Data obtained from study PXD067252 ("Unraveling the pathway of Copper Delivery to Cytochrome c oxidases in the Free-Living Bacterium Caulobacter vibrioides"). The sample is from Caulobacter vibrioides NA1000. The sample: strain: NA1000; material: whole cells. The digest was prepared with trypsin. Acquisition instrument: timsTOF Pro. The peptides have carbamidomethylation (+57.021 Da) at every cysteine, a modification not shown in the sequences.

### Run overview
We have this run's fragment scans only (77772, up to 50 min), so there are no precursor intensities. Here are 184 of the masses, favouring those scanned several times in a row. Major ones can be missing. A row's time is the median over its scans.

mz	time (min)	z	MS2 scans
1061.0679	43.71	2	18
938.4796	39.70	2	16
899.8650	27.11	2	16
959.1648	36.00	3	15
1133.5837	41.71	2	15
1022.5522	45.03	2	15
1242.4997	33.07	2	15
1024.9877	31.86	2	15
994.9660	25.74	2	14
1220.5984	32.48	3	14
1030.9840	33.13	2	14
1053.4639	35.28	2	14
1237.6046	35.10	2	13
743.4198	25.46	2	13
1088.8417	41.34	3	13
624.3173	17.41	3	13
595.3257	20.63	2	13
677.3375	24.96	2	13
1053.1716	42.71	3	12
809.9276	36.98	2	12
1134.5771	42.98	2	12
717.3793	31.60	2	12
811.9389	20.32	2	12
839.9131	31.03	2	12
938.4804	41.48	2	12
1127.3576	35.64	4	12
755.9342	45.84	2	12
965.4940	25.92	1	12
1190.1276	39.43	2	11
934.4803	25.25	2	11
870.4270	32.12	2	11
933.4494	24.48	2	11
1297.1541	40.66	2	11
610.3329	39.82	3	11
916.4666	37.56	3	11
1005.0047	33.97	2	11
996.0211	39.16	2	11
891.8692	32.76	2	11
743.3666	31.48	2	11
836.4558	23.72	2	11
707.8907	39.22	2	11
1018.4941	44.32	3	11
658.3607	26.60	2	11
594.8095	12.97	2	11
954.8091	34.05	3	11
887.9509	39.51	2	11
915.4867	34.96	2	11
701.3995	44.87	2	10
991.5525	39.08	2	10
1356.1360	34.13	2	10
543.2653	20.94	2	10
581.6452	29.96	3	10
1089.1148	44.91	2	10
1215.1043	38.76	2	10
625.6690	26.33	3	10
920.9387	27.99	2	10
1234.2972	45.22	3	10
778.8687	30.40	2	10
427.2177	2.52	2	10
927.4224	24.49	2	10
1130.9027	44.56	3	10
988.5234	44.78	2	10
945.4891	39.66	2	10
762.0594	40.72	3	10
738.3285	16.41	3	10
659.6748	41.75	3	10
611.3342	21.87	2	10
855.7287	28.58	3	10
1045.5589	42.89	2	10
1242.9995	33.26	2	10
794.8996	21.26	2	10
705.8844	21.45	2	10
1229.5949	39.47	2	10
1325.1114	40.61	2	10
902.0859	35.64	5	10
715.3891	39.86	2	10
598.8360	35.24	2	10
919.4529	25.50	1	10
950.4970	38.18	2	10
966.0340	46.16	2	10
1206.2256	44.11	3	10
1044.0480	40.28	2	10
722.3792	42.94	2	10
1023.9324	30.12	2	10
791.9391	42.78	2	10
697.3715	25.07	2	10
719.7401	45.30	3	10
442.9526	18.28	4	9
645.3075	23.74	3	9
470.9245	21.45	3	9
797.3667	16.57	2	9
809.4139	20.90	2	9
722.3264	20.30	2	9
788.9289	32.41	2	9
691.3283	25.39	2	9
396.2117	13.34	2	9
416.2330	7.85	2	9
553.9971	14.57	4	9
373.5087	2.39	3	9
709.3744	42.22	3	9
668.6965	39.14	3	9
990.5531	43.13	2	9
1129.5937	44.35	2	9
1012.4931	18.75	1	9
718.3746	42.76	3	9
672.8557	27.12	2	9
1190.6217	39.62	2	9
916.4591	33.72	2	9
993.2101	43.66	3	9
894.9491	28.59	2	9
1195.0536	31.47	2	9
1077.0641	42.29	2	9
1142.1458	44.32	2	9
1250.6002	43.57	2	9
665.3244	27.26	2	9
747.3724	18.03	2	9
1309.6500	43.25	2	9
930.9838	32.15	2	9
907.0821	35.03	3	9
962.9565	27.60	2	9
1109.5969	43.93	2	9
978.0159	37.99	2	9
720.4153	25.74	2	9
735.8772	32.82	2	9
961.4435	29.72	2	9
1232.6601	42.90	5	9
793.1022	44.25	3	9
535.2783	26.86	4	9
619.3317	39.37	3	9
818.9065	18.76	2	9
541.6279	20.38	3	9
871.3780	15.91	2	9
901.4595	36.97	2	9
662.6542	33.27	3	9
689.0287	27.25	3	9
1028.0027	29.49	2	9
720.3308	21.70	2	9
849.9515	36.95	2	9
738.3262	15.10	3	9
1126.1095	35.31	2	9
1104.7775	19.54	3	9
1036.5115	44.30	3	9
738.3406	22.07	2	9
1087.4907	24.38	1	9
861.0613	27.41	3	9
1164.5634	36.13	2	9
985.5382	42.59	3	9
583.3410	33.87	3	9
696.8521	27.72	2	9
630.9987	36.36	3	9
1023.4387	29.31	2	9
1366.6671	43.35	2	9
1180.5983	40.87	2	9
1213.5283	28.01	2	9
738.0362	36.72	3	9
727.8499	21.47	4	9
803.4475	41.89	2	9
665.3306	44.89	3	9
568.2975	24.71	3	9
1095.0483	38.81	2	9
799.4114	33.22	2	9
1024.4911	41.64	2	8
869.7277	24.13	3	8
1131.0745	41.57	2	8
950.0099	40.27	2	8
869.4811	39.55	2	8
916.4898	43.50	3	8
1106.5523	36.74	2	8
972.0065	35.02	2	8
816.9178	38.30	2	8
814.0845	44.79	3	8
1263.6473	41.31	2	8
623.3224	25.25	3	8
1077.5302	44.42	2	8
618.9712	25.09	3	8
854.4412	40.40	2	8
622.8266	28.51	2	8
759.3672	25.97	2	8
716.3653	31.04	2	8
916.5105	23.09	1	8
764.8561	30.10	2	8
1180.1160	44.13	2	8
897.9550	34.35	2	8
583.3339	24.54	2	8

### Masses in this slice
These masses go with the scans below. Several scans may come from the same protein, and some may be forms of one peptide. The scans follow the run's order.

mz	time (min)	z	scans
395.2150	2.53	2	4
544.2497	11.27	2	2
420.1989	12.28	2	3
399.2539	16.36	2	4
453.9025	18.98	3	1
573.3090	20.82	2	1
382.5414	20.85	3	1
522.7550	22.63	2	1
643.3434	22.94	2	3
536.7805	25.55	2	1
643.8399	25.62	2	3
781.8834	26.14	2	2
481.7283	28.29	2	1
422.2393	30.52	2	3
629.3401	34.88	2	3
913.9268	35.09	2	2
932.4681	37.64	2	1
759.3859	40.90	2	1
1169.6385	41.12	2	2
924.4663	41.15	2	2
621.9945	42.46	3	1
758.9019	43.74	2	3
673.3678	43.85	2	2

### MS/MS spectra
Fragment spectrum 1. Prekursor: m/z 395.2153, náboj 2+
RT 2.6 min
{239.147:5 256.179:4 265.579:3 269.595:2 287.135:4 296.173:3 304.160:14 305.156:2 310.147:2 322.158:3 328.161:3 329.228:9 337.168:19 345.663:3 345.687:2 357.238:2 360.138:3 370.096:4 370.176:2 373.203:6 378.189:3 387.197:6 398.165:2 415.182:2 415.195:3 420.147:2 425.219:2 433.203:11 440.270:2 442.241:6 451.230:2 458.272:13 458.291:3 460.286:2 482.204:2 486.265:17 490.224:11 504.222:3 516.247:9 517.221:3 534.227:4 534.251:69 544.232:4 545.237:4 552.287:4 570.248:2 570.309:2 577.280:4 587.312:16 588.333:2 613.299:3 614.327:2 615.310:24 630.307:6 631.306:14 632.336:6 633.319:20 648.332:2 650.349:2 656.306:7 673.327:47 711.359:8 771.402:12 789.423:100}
Fragment ions: none
Assignment: unidentified

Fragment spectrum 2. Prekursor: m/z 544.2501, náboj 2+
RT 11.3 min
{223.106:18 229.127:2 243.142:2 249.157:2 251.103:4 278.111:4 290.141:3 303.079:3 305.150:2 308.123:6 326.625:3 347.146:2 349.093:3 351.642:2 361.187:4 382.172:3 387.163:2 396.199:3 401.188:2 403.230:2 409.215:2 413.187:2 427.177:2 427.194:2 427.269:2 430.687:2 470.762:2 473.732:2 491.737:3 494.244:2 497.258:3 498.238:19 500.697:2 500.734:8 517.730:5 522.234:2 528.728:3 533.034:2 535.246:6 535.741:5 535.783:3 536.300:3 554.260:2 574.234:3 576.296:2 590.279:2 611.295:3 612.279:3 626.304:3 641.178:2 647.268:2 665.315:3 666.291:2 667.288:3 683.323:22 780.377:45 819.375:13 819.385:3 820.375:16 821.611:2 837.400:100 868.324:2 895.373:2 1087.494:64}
Fragment ions:
mz,ion
361.187,y3 +GQ[+0.9840]R
498.238,y4 +H
626.304,y5 +Q
683.323,y6 +G
780.377,y7 +P
837.400,y8 +G
500.734,y9^2+ +Y
251.103,b2 +SY
308.123,b3 +G
666.291,y6-17
382.172,y7-17^2+
820.375,y8-17
387.163,b4-18
895.373,b9-18
223.106,a2
535.246,precursor-18^2+
535.741,precursor-17^2+
1087.494,precursor
Assignment: SYGPGQHGQ[+0.9840]R (prob. 0.95)

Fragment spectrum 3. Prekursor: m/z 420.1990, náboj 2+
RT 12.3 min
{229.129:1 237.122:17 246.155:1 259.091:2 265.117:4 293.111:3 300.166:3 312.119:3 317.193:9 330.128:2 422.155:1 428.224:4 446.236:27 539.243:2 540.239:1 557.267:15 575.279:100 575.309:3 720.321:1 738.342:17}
Fragment ions:
mz,ion
246.155,y2 +AR
317.193,y3 +A
446.236,y4 +E
575.279,y5 +E
738.342,y6 +Y
265.117,b2 +TY
229.129,y2-17
300.166,y3-17
428.224,y4-18
557.267,y5-18
720.321,y6-18
237.122,a2
259.091,int(EE)
293.111,int(YE)
312.119,int(EEA-18)
330.128,int(EEA)
422.155,int(YEE)
Assignment: TYEEAAR (prob. 0.99)

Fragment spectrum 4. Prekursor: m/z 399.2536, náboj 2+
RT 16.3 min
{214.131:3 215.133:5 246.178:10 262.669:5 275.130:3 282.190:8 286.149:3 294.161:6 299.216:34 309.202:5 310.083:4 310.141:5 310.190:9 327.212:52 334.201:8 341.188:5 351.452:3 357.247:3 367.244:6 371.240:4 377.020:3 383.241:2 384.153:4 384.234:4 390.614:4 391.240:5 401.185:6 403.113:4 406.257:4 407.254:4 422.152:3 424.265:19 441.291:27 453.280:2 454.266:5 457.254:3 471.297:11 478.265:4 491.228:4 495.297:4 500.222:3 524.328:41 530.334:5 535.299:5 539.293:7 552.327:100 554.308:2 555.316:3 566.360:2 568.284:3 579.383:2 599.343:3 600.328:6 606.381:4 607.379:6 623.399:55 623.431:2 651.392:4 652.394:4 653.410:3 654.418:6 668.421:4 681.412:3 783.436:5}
Fragment ions:
mz,ion
246.178,y2 +VK
471.297,y4 +PQ
214.131,b2 +GR
327.212,b3 +L
424.265,b4 +P
552.327,b5 +Q
651.392,b6 +V
453.280,y4-18
454.266,y4-17
309.202,b3-18
310.190,b3-17
406.257,b4-18
535.299,b5-17
299.216,a3
524.328,a5
623.399,a6
367.244,int(RLP)
Assignment: GRLPQVK (prob. 0.90)

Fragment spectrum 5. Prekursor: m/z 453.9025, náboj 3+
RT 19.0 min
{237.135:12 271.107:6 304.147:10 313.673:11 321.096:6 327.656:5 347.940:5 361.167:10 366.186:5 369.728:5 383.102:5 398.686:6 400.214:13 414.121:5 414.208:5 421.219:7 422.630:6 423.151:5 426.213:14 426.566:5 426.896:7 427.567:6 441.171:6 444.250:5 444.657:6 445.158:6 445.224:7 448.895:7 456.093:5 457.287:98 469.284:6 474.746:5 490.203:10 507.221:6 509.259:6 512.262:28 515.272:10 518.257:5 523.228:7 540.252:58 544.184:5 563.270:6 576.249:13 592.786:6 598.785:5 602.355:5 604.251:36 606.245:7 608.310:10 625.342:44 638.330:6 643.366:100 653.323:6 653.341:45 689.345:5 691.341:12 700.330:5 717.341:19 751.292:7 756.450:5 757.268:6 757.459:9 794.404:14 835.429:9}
Fragment ions:
mz,ion
457.287,y4
643.366,y5 +W
756.450,y6 +L
304.147,b2 +RM[+15.9949]
361.167,b3 +G
490.203,b4 +E
604.251,b5 +N
717.341,b6 +L
313.673,y5-17^2+
426.213,b4-64
540.252,b5-64
598.785,b10-17^2+
Assignment: RM[+15.9949]GENLWGRPK (prob. 0.99)

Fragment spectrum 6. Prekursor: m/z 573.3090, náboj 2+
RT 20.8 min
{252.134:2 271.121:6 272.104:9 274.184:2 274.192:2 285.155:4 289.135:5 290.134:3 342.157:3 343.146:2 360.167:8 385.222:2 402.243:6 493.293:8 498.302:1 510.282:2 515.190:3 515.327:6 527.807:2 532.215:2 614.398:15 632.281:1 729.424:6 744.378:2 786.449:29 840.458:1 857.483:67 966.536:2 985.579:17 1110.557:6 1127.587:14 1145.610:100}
Fragment ions:
mz,ion
274.184,y2 +VR
402.243,y3 +Q
515.327,y4 +I
614.398,y5 +V
729.424,y6 +D
786.449,y7 +G
857.483,y8 +A
985.579,y9 +K
493.293,y9^2+
289.135,b2 +CK
360.167,b3 +A
532.215,b5 +GD
744.378,b7 +VI
385.222,y3-17
498.302,y4-17
840.458,y8-17
271.121,b2-18
272.104,b2-17
342.157,b3-18
343.146,b3-17
515.190,b5-17
1145.610,precursor
Assignment: CKAGDVIQVR (prob. 0.99)

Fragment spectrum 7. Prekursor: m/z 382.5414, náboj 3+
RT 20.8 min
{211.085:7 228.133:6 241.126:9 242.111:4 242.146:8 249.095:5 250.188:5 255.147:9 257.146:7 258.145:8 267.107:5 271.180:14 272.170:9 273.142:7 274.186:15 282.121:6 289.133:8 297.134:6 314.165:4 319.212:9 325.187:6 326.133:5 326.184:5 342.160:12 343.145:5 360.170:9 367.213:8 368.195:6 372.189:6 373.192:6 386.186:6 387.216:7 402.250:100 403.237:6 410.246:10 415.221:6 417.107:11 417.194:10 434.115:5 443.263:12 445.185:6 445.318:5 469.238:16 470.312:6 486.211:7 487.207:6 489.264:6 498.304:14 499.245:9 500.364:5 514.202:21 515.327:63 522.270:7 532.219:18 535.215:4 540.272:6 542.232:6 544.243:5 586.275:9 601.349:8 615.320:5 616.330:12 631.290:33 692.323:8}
The same neutral mass as scan 6, at another charge and at about the same time. The peaks in common include that scan's b2, b3, b5, y2, y3 and y4.
Fragment ions:
mz,ion
274.186,y2 +VR
402.250,y3 +Q
515.327,y4 +I
289.133,b2 +CK
360.170,b3 +A
417.194,b4 +G
532.219,b5 +D
631.290,b6 +V
498.304,y4-17
342.160,b3-18
343.145,b3-17
514.202,b5-18
228.133,int(QV)
372.189,int(KAGD)
Assignment: CKAGDVIQVR (prob. 0.99)

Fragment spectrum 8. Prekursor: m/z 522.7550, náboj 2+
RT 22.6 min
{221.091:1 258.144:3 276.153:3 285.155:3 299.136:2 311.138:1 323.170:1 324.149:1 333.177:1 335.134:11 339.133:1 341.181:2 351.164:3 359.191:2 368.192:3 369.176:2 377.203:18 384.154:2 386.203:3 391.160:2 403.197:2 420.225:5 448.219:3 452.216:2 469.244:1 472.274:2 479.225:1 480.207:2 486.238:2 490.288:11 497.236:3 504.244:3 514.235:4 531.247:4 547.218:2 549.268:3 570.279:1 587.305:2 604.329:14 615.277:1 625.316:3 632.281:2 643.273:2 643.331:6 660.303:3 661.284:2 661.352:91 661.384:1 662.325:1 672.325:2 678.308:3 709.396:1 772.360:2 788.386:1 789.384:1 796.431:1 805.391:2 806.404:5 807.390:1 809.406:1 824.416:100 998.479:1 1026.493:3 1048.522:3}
Fragment ions:
mz,ion
276.153,y2 +EK
377.203,y3 +T
490.288,y4 +L
604.329,y5 +N
661.352,y6 +G
824.416,y7 +Y
221.091,b2 +GY
384.154,b3 +Y
258.144,y2-18
359.191,y3-18
472.274,y4-18
587.305,y5-17
806.404,y7-18
807.390,y7-17
514.235,precursor-17^2+
285.155,int(GNL)
335.134,int(YGN)
386.203,int(GNLT)
448.219,int(YGNL)
Assignment: GYYGNLTEK (prob. 0.99)

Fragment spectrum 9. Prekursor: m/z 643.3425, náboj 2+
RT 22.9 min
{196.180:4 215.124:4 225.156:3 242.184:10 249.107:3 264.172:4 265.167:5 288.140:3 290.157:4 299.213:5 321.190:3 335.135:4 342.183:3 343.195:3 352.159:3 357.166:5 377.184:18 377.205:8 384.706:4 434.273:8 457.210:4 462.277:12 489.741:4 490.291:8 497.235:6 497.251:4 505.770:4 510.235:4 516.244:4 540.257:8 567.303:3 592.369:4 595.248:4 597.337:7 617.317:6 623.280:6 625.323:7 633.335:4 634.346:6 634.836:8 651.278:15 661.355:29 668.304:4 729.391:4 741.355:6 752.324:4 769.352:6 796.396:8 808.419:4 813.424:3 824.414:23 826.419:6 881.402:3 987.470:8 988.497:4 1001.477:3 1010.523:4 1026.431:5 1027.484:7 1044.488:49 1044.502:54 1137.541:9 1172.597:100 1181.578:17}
Relative to scan 8, this peptide measures about 241.17 Da heavier. Shared peaks include that scan's y3, y4, y6 and y7. Shifted by that mass: that scan's b2 to 462.277 (b4 here), b3 to 625.323 (b5 here).
Fragment ions:
mz,ion
377.205,y3 +TEK
490.291,y4 +L
661.355,y6 +GN
824.414,y7 +Y
987.470,y8 +Y
1044.502,y9 +G
1172.597,y10 +K
242.184,b2 +LK
299.213,b3 +G
462.277,b4 +Y
625.323,b5 +Y
796.396,b7 +GN
1010.523,b9 +LT
505.770,b9^2+
1027.484,y9-17
225.156,b2-17
497.251,b9-17^2+
434.273,a4
597.337,a5
634.346,precursor-18^2+
634.836,precursor-17^2+
335.135,int(YGN)
Assignment: LKGYYGNLTEK (prob. 0.99)

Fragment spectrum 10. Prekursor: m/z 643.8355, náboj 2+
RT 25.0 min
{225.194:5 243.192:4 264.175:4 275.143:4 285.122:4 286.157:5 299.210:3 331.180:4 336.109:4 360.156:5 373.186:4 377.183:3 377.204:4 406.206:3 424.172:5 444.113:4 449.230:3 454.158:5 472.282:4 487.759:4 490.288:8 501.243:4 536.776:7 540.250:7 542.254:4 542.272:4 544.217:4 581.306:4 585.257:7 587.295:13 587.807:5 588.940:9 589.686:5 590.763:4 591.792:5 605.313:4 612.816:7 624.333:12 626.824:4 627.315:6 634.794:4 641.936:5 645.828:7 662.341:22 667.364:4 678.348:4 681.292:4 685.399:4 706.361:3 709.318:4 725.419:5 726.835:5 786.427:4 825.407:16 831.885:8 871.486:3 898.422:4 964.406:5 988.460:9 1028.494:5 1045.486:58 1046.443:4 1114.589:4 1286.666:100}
Against scan 9, this peptide measures about 0.99 Da heavier. The peaks in common include that scan's b3, y3 and y4. Shifted by that mass: scan 9's y6 to 662.341, y7 to 825.407, y8 to 988.460, y9 to 1045.486.
Fragment ions:
mz,ion
377.204,y3 +TEK
490.288,y4 +L
605.313,y5 +N[+0.9840]
662.341,y6 +G
825.407,y7 +Y
988.460,y8 +Y
1045.486,y9 +G
587.295,y10^2+ +K
299.210,b3 +LKG
472.282,y4-18
1286.666,precursor
Assignment: LKGYYGN[+0.9840]LTEK (prob. 0.99)

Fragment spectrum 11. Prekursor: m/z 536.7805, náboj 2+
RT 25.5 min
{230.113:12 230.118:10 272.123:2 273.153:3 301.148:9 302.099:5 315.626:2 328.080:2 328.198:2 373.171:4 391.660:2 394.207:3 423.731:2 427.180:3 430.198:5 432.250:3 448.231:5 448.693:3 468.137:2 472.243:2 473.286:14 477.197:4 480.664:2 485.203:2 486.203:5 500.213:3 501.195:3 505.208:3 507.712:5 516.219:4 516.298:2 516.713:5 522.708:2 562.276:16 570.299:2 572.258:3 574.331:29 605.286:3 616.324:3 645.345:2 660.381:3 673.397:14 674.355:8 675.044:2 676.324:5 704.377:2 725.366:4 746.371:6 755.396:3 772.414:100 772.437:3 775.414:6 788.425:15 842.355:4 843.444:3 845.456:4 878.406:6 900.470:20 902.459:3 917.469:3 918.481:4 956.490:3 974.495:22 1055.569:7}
Fragment ions:
mz,ion
448.231,y3 +CIR
562.276,y4 +N
772.414,y6 +PL
843.444,y7 +A
900.470,y8 +G
230.113,b3 +TAG
301.148,b4 +A
755.396,y6-17
273.153,a4
Assignment: TAGAPLNCIR (prob. 0.99)
Likely co-fragmented peptide: VGEDVTANLR, 2+, precursor 537.28. Ions: y5 574.331, y6 673.397, y7 788.425, y8 917.469

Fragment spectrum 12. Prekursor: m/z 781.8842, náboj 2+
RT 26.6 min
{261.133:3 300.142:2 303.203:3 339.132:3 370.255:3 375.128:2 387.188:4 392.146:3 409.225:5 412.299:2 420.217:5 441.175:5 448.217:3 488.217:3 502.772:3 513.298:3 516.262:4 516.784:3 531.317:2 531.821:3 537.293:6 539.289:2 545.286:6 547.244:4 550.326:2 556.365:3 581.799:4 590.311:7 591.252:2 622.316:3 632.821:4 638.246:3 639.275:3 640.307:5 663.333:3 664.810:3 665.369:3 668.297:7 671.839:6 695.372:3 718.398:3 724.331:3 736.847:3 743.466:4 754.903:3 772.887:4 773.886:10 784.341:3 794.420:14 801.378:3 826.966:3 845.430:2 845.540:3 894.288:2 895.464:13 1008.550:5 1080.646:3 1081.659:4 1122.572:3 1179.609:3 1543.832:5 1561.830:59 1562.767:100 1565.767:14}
Relative to scan 8, this peptide measures about 518.26 Da heavier. Moved by the same mass: scan 8's y2 to 794.420 (y6 here), y3 to 895.464 (y7 here), y4 to 1008.550 (y8 here), y5 to 1122.572 (y9 here), y6 to 1179.609 (y10 here).
Fragment ions:
mz,ion
409.225,y3 +FSR
665.369,y5 +KQ
794.420,y6 +E
895.464,y7 +T
1008.550,y8 +L
1122.572,y9 +N
1179.609,y10 +G
590.311,y10^2+
671.839,y11^2+ +Y
441.175,b4
668.297,b6 +NL
581.799,y10-17^2+
663.333,y11-17^2+
640.307,a6
772.887,precursor-18^2+
Assignment: GYYGNLTEKQFSR (prob. 0.99)
Likely co-fragmented peptide: GAESHHTVVLIDGVK, 2+, precursor 781.42. Ions: y3 303.203, y5 531.317, y7 743.466, y10 1080.646

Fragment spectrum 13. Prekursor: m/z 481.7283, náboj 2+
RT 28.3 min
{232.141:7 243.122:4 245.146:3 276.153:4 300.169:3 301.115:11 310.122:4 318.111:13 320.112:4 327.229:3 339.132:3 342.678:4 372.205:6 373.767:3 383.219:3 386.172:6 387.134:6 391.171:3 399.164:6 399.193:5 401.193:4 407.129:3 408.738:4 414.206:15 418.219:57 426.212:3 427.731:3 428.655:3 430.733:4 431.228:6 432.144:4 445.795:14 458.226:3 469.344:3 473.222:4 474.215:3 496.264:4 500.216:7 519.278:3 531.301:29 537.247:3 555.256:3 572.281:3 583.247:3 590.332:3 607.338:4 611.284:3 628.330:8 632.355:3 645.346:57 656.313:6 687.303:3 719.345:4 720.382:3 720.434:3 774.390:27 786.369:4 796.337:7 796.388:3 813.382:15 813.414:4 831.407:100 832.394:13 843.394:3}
Fragment ions:
mz,ion
232.141,y2 +GR
418.219,y3 +W
531.301,y4 +L
645.346,y5 +N
774.390,y6 +E
831.407,y7 +G
318.111,b3 +MGE
401.193,y3-17
473.222,precursor-17^2+
300.169,int(LW)
301.115,int(GEN)
Assignment: MGENLWGR (prob. 0.99)

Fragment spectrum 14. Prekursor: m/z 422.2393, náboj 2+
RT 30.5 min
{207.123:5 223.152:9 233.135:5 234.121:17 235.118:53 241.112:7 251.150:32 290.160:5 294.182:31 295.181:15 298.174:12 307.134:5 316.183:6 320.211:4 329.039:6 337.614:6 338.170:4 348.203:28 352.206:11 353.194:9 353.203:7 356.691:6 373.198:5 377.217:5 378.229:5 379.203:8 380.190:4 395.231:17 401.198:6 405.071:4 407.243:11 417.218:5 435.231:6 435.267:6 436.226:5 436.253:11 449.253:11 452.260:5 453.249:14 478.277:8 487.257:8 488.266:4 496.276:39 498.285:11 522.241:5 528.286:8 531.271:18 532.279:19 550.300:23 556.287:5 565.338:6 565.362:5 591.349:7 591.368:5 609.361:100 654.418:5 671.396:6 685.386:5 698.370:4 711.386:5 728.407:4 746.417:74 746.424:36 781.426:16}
Fragment ions: none
Assignment: no reliable match

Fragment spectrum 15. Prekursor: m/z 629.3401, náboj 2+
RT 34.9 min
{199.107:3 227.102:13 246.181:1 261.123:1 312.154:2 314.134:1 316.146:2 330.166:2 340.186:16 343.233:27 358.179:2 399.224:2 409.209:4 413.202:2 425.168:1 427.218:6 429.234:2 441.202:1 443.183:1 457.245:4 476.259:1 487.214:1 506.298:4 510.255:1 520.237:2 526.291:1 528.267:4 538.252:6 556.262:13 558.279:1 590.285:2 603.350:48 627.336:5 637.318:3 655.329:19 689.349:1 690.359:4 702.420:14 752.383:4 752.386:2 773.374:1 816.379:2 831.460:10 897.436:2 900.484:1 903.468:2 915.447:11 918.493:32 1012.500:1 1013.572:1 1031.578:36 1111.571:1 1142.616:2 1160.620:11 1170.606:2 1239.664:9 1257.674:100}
Fragment ions:
mz,ion
246.181,y2 +VK
343.233,y3 +P
506.298,y4 +Y
603.350,y5 +P
702.420,y6 +V
831.460,y7 +E
918.493,y8 +S
1031.578,y9 +L
1160.620,y10 +E
227.102,b2 +PE
340.186,b3 +L
427.218,b4 +S
556.262,b5 +E
655.329,b6 +V
752.383,b7 +P
915.447,b8 +Y
1012.500,b9 +P
1111.571,b10 +V
900.484,y8-18
1013.572,y9-18
1142.616,y10-18
409.209,b4-18
538.252,b5-18
637.318,b6-18
897.436,b8-18
199.107,a2
399.224,a4
528.267,a5
627.336,a6
1257.674,precursor
261.123,int(PY)
312.154,int(ELS-18)
330.166,int(ELS)
358.179,int(PYP)
413.202,int(SEVP)
429.234,int(LSEV)
457.245,int(VPYP)
Assignment: PELSEVPYPVK (prob. 0.99)

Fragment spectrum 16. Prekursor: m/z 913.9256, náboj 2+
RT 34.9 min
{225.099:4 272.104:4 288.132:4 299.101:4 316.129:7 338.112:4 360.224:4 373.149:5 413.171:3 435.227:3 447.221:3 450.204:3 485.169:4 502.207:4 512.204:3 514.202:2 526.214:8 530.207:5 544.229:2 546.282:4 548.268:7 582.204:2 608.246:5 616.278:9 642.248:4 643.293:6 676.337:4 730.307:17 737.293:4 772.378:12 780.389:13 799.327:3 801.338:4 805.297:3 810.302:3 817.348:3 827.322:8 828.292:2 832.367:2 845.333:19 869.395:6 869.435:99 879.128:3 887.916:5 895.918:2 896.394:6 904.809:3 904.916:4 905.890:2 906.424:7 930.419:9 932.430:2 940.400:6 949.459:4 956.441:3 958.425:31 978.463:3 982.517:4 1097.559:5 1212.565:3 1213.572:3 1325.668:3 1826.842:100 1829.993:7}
Fragment ions:
mz,ion
360.224,y4
546.282,y6 +GE
772.378,y8 +PE
869.435,y9 +P
435.227,y9^2+
982.517,y10 +I
1097.559,y11 +D
1212.565,y12 +D
1325.668,y13 +L
316.129,b2 +WE
373.149,b3 +G
730.307,b6 +ELD
845.333,b7 +D
958.425,b8 +I
869.395,b16^2+
827.322,b7-18
940.400,b8-18
288.132,a2
930.419,a8
904.916,precursor-18^2+
1826.842,precursor
1213.572,y12 isotope
Assignment: WEGELDDIPPEGEAAKA (prob. 0.50); alternatively WEGELDDLPPEGEAAKA (prob. 0.50)
The I/L forms fit the peaks equally well.

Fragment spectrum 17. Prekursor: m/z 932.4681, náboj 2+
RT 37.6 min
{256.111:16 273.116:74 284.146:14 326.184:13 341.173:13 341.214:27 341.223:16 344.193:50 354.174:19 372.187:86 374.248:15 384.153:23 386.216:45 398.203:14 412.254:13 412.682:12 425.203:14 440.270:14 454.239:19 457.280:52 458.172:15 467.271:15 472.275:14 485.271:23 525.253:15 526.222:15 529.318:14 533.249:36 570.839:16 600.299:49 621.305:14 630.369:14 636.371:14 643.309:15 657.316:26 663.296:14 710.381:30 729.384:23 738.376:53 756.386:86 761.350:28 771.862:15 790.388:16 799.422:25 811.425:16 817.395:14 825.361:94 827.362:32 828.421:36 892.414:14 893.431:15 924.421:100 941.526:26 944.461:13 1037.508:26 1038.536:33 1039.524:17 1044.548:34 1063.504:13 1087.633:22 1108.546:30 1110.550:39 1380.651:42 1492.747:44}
Fragment ions:
mz,ion
386.216,y4
533.249,y5 +M[+15.9949]
825.361,y7 +YE
924.421,y8 +V
1037.508,y9 +I
1108.546,y10 +A
1492.747,y14
273.116,b3 +GSQ
372.187,b4 +V
485.271,b5 +I
600.299,b6 +D
657.316,b7 +G
756.386,b8 +V
1044.548,y10-64
354.174,b4-18
738.376,b8-18
344.193,a4
Assignment: GSQVIDGVAIVYEM[+15.9949]PGGR (prob. 0.99)

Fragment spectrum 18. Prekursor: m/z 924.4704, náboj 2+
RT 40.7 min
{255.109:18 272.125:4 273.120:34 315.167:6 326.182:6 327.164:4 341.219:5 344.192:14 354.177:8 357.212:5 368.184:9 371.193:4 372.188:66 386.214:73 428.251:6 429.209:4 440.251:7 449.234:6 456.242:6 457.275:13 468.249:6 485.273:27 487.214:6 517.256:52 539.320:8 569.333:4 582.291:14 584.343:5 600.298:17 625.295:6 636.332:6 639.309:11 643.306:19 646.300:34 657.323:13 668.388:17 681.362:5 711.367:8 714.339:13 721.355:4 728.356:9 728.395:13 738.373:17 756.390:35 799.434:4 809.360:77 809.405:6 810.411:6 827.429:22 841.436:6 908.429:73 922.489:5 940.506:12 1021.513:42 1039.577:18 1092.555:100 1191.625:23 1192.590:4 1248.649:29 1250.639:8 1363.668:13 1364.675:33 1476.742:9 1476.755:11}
Against scan 17, this peptide measures about 16.00 Da lighter. Recurring here: that scan's b3, b4, b5, b6, b7, b8 and y4. Moved by the same mass: that scan's y5 to 517.256, y7 to 809.360, y8 to 908.429, y9 to 1021.513, y10 to 1092.555.
Fragment ions:
mz,ion
386.214,y4
517.256,y5 +M
646.300,y6 +E
809.360,y7 +Y
908.429,y8 +V
1021.513,y9 +I
1092.555,y10 +A
1191.625,y11 +V
1248.649,y12 +G
1363.668,y13 +D
1476.755,y14 +I
273.120,b3 +GSQ
372.188,b4 +V
485.273,b5 +I
600.298,b6 +D
657.323,b7 +G
756.390,b8 +V
827.429,b9 +A
940.506,b10 +I
1039.577,b11 +V
255.109,b3-18
354.177,b4-18
468.249,b5-17
582.291,b6-18
639.309,b7-18
738.373,b8-18
809.405,b9-18
810.411,b9-17
922.489,b10-18
344.192,a4
457.275,a5
728.395,a8
799.434,a9
272.125,int(DGV)
315.167,int(SQV)
341.219,int(QVI)
428.251,int(SQVI)
Assignment: GSQVIDGVAIVYEMPGGR (prob. 0.99)

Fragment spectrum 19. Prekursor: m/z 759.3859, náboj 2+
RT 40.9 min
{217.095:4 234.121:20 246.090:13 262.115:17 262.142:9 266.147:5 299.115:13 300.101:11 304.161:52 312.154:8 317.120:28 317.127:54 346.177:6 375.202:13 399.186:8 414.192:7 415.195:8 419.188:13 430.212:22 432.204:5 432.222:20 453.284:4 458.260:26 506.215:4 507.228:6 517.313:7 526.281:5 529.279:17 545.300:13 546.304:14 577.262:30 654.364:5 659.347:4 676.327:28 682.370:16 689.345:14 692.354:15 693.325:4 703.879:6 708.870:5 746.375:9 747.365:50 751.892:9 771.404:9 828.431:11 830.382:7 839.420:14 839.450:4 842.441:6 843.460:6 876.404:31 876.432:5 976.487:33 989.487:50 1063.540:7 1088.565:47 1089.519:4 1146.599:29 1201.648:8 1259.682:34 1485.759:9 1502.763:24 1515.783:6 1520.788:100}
Fragment ions:
mz,ion
304.161,y2 +ER
419.188,y3 +N[+0.9840]
506.215,y4 +S
577.262,y5 +A
676.327,y6 +V
747.365,y7 +A
876.404,y8 +E
989.487,y9 +L
1088.565,y10 +V
1201.648,y11 +L
246.090,b2 +NM
317.127,b3 +A
430.212,b4 +L
529.279,b5 +V
771.404,b7 +LE
842.441,b8 +A
299.115,b3-18
300.101,b3-17
Assignment: NMALVLEAVASN[+0.9840]ER (prob. 0.99)

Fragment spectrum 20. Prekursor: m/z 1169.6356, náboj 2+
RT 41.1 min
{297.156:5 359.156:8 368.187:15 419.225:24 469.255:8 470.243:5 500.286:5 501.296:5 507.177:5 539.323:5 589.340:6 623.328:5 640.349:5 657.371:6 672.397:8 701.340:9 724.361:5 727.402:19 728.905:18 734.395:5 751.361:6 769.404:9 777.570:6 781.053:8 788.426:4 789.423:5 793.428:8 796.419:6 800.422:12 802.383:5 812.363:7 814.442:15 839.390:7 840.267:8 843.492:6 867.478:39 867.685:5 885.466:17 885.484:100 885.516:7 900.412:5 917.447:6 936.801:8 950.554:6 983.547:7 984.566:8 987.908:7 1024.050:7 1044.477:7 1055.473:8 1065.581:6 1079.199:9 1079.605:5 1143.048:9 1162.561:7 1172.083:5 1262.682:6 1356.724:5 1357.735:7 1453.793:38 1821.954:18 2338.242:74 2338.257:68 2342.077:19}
Fragment ions:
mz,ion
800.422,y7
1065.581,y10 +PPA
1356.724,y13 +PPP
1453.793,y14 +P
727.402,y14^2+
814.442,b8
885.484,b9 +A
1079.605,b11 +PP
789.423,y16-18^2+
500.286,b5-18
867.478,b9-18
2338.257,precursor
297.156,int(APQ)
1357.735,y13 isotope
Assignment: TVFVAPQAAPPPPPPAPVVGDWK (prob. 0.90)

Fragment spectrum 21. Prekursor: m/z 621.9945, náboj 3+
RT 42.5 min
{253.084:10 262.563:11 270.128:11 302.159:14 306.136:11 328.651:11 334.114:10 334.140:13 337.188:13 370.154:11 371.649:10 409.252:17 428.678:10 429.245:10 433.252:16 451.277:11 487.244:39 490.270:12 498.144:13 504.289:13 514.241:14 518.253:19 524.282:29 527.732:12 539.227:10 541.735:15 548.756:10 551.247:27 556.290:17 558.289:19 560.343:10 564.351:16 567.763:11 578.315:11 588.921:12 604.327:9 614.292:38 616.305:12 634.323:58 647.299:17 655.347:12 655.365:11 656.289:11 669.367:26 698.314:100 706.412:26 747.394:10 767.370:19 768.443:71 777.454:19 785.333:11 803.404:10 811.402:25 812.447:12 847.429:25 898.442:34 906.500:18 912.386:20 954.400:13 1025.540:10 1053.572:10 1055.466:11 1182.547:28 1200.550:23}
Fragment ions:
mz,ion
551.247,y5
698.314,y6 +F
811.402,y7 +I
898.442,y8 +S
556.290,b5
669.367,b6 +L
768.443,b7 +V
433.252,b8^2+ +P
1053.572,b10 +TS
634.323,y6-64
334.140,int(FDA)
Assignment: GFITHLVPTSIFDAM[+15.9949]AK (prob. 0.99)
Likely co-fragmented peptide: VVSHTPPELEAFDALIK, 3+, precursor 622.67. Ions: b5 524.282, y6 706.412, y7 777.454, b8 847.429

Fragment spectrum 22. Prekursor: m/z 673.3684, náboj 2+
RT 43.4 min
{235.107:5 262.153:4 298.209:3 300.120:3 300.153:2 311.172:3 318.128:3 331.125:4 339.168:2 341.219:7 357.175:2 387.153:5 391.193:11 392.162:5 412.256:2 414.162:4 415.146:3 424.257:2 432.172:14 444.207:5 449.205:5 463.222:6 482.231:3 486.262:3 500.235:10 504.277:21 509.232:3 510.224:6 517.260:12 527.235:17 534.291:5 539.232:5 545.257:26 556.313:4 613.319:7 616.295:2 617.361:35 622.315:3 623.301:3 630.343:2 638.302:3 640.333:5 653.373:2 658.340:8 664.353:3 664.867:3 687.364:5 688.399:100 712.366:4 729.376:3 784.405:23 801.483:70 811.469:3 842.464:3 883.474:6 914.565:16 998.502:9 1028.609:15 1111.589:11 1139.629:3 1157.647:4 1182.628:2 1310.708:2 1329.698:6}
Fragment ions:
mz,ion
262.153,y2 +SR
391.193,y3 +E
504.277,y4 +L
617.361,y5 +L
688.399,y6 +A
801.483,y7 +I
914.565,y8 +L
1028.609,y9 +N
1157.647,y10 +E
318.128,b3 +TSE
432.172,b4 +N
545.257,b5 +L
658.340,b6 +I
729.376,b7 +A
842.464,b8 +L
486.262,y4-18
300.120,b3-18
414.162,b4-18
415.146,b4-17
640.333,b6-18
517.260,a5
630.343,a6
331.125,int(SEN)
339.168,int(ENL-18)
341.219,int(NLI)
357.175,int(ENL)
412.256,int(NLIA)
444.207,int(SENL)
Assignment: TSENLIALLESR (prob. 0.99)

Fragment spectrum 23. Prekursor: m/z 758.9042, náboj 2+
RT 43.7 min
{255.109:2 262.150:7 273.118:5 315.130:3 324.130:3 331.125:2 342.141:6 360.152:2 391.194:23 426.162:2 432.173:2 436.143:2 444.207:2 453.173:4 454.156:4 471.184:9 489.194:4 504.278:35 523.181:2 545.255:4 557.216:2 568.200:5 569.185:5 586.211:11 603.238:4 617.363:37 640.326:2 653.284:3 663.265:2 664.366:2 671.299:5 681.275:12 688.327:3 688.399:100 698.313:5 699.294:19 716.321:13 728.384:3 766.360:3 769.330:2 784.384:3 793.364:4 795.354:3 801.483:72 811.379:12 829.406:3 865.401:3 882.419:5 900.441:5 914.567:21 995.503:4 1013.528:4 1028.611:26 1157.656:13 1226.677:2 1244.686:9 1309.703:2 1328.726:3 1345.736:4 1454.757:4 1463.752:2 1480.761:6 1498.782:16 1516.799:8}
Relative to scan 22, this peptide measures about 171.07 Da heavier. The peaks in common include that scan's y3, y4, y5, y6, y7, y8, y9 and y10. Shifted by that mass: scan 22's b3 to 489.194 (b5 here), b4 to 603.238 (b6 here), b5 to 716.321 (b7 here), b6 to 829.406 (b8 here), b7 to 900.441 (b9 here).
Fragment ions:
mz,ion
262.150,y2 +SR
391.194,y3 +E
504.278,y4 +L
617.363,y5 +L
688.399,y6 +A
801.483,y7 +I
914.567,y8 +L
1028.611,y9 +N
1157.656,y10 +E
1244.686,y11 +S
1345.736,y12 +T
273.118,b3 +GNT
360.152,b4 +S
489.194,b5 +E
603.238,b6 +N
716.321,b7 +L
829.406,b8 +I
900.441,b9 +A
1013.528,b10 +L
1226.677,y11-18
664.366,y12-18^2+
255.109,b3-18
342.141,b4-18
471.184,b5-18
586.211,b6-17
698.313,b7-18
699.294,b7-17
688.327,a7
1516.799,precursor
331.125,int(SEN)
432.173,int(NTSE)
444.207,int(SENL)
Assignment: GNTSENLIALLESR (prob. 0.99)

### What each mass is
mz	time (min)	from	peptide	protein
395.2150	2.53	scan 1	no label	-
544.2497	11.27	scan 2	SYGPGQHGQ[+0.9840]R	rpsD
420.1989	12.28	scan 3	TYEEAAR	rpsD
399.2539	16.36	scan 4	GRLPQVK	LysR-family transcriptional regulator (A0A0H3C7A7)
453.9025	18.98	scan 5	RM[+15.9949]GENLWGRPK	rpsD
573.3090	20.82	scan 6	CKAGDVIQVR	rpsD
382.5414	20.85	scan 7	CKAGDVIQVR	rpsD
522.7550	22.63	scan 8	GYYGNLTEK	rpsD
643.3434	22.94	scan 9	LKGYYGNLTEK	rpsD
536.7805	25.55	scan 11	TAGAPLNCIR	Uncharacterized protein (A0A0H3C6K5)
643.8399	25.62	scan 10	LKGYYGN[+0.9840]LTEK	rpsD
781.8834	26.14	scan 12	GYYGNLTEKQFSR	rpsD
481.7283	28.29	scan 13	MGENLWGR	rpsD
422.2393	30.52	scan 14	no label	-
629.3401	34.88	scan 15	PELSEVPYPVK	rpsD
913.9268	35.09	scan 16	WEGELDDIPPEGEAAKA (I or L uncertain)	C4-dicarboxylate transport protein (A0A0H3C369)
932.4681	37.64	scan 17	GSQVIDGVAIVYEM[+15.9949]PGGR	Uncharacterized protein (A0A0H3C6K5)
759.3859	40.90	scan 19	NMALVLEAVASN[+0.9840]ER	rpsD
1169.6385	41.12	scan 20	TVFVAPQAAPPPPPPAPVVGDWK	Uncharacterized protein (A0A0H3CDT3)
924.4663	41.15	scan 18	GSQVIDGVAIVYEMPGGR	Uncharacterized protein (A0A0H3C6K5)
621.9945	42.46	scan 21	GFITHLVPTSIFDAM[+15.9949]AK	C4-dicarboxylate transport protein (A0A0H3C369)
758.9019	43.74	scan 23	GNTSENLIALLESR	rpsD
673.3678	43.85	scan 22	TSENLIALLESR	rpsD

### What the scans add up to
- Scans 2, 3, 5, 6, 7, 8, 9, 10, 12, 13, 15, 19, 22 and 23: 12 peptides of Small ribosomal subunit protein uS4 (rpsD, B8H053). These scans cover residues 14-24, 31-40, 58-79, 82-95, 135-144, 149-162 and 183-193 of its 205 residues.
- Scans 11, 17 and 18: 2 peptides of Uncharacterized protein (CCNA_00895, A0A0H3C6K5). These scans cover residues 38-47 and 53-70 of its 131 residues.
- Scans 16 and 21: 2 peptides of C4-dicarboxylate transport protein (CCNA_00264, A0A0H3C369). These scans cover residues 132-148 and 401-417 of its 417 residues.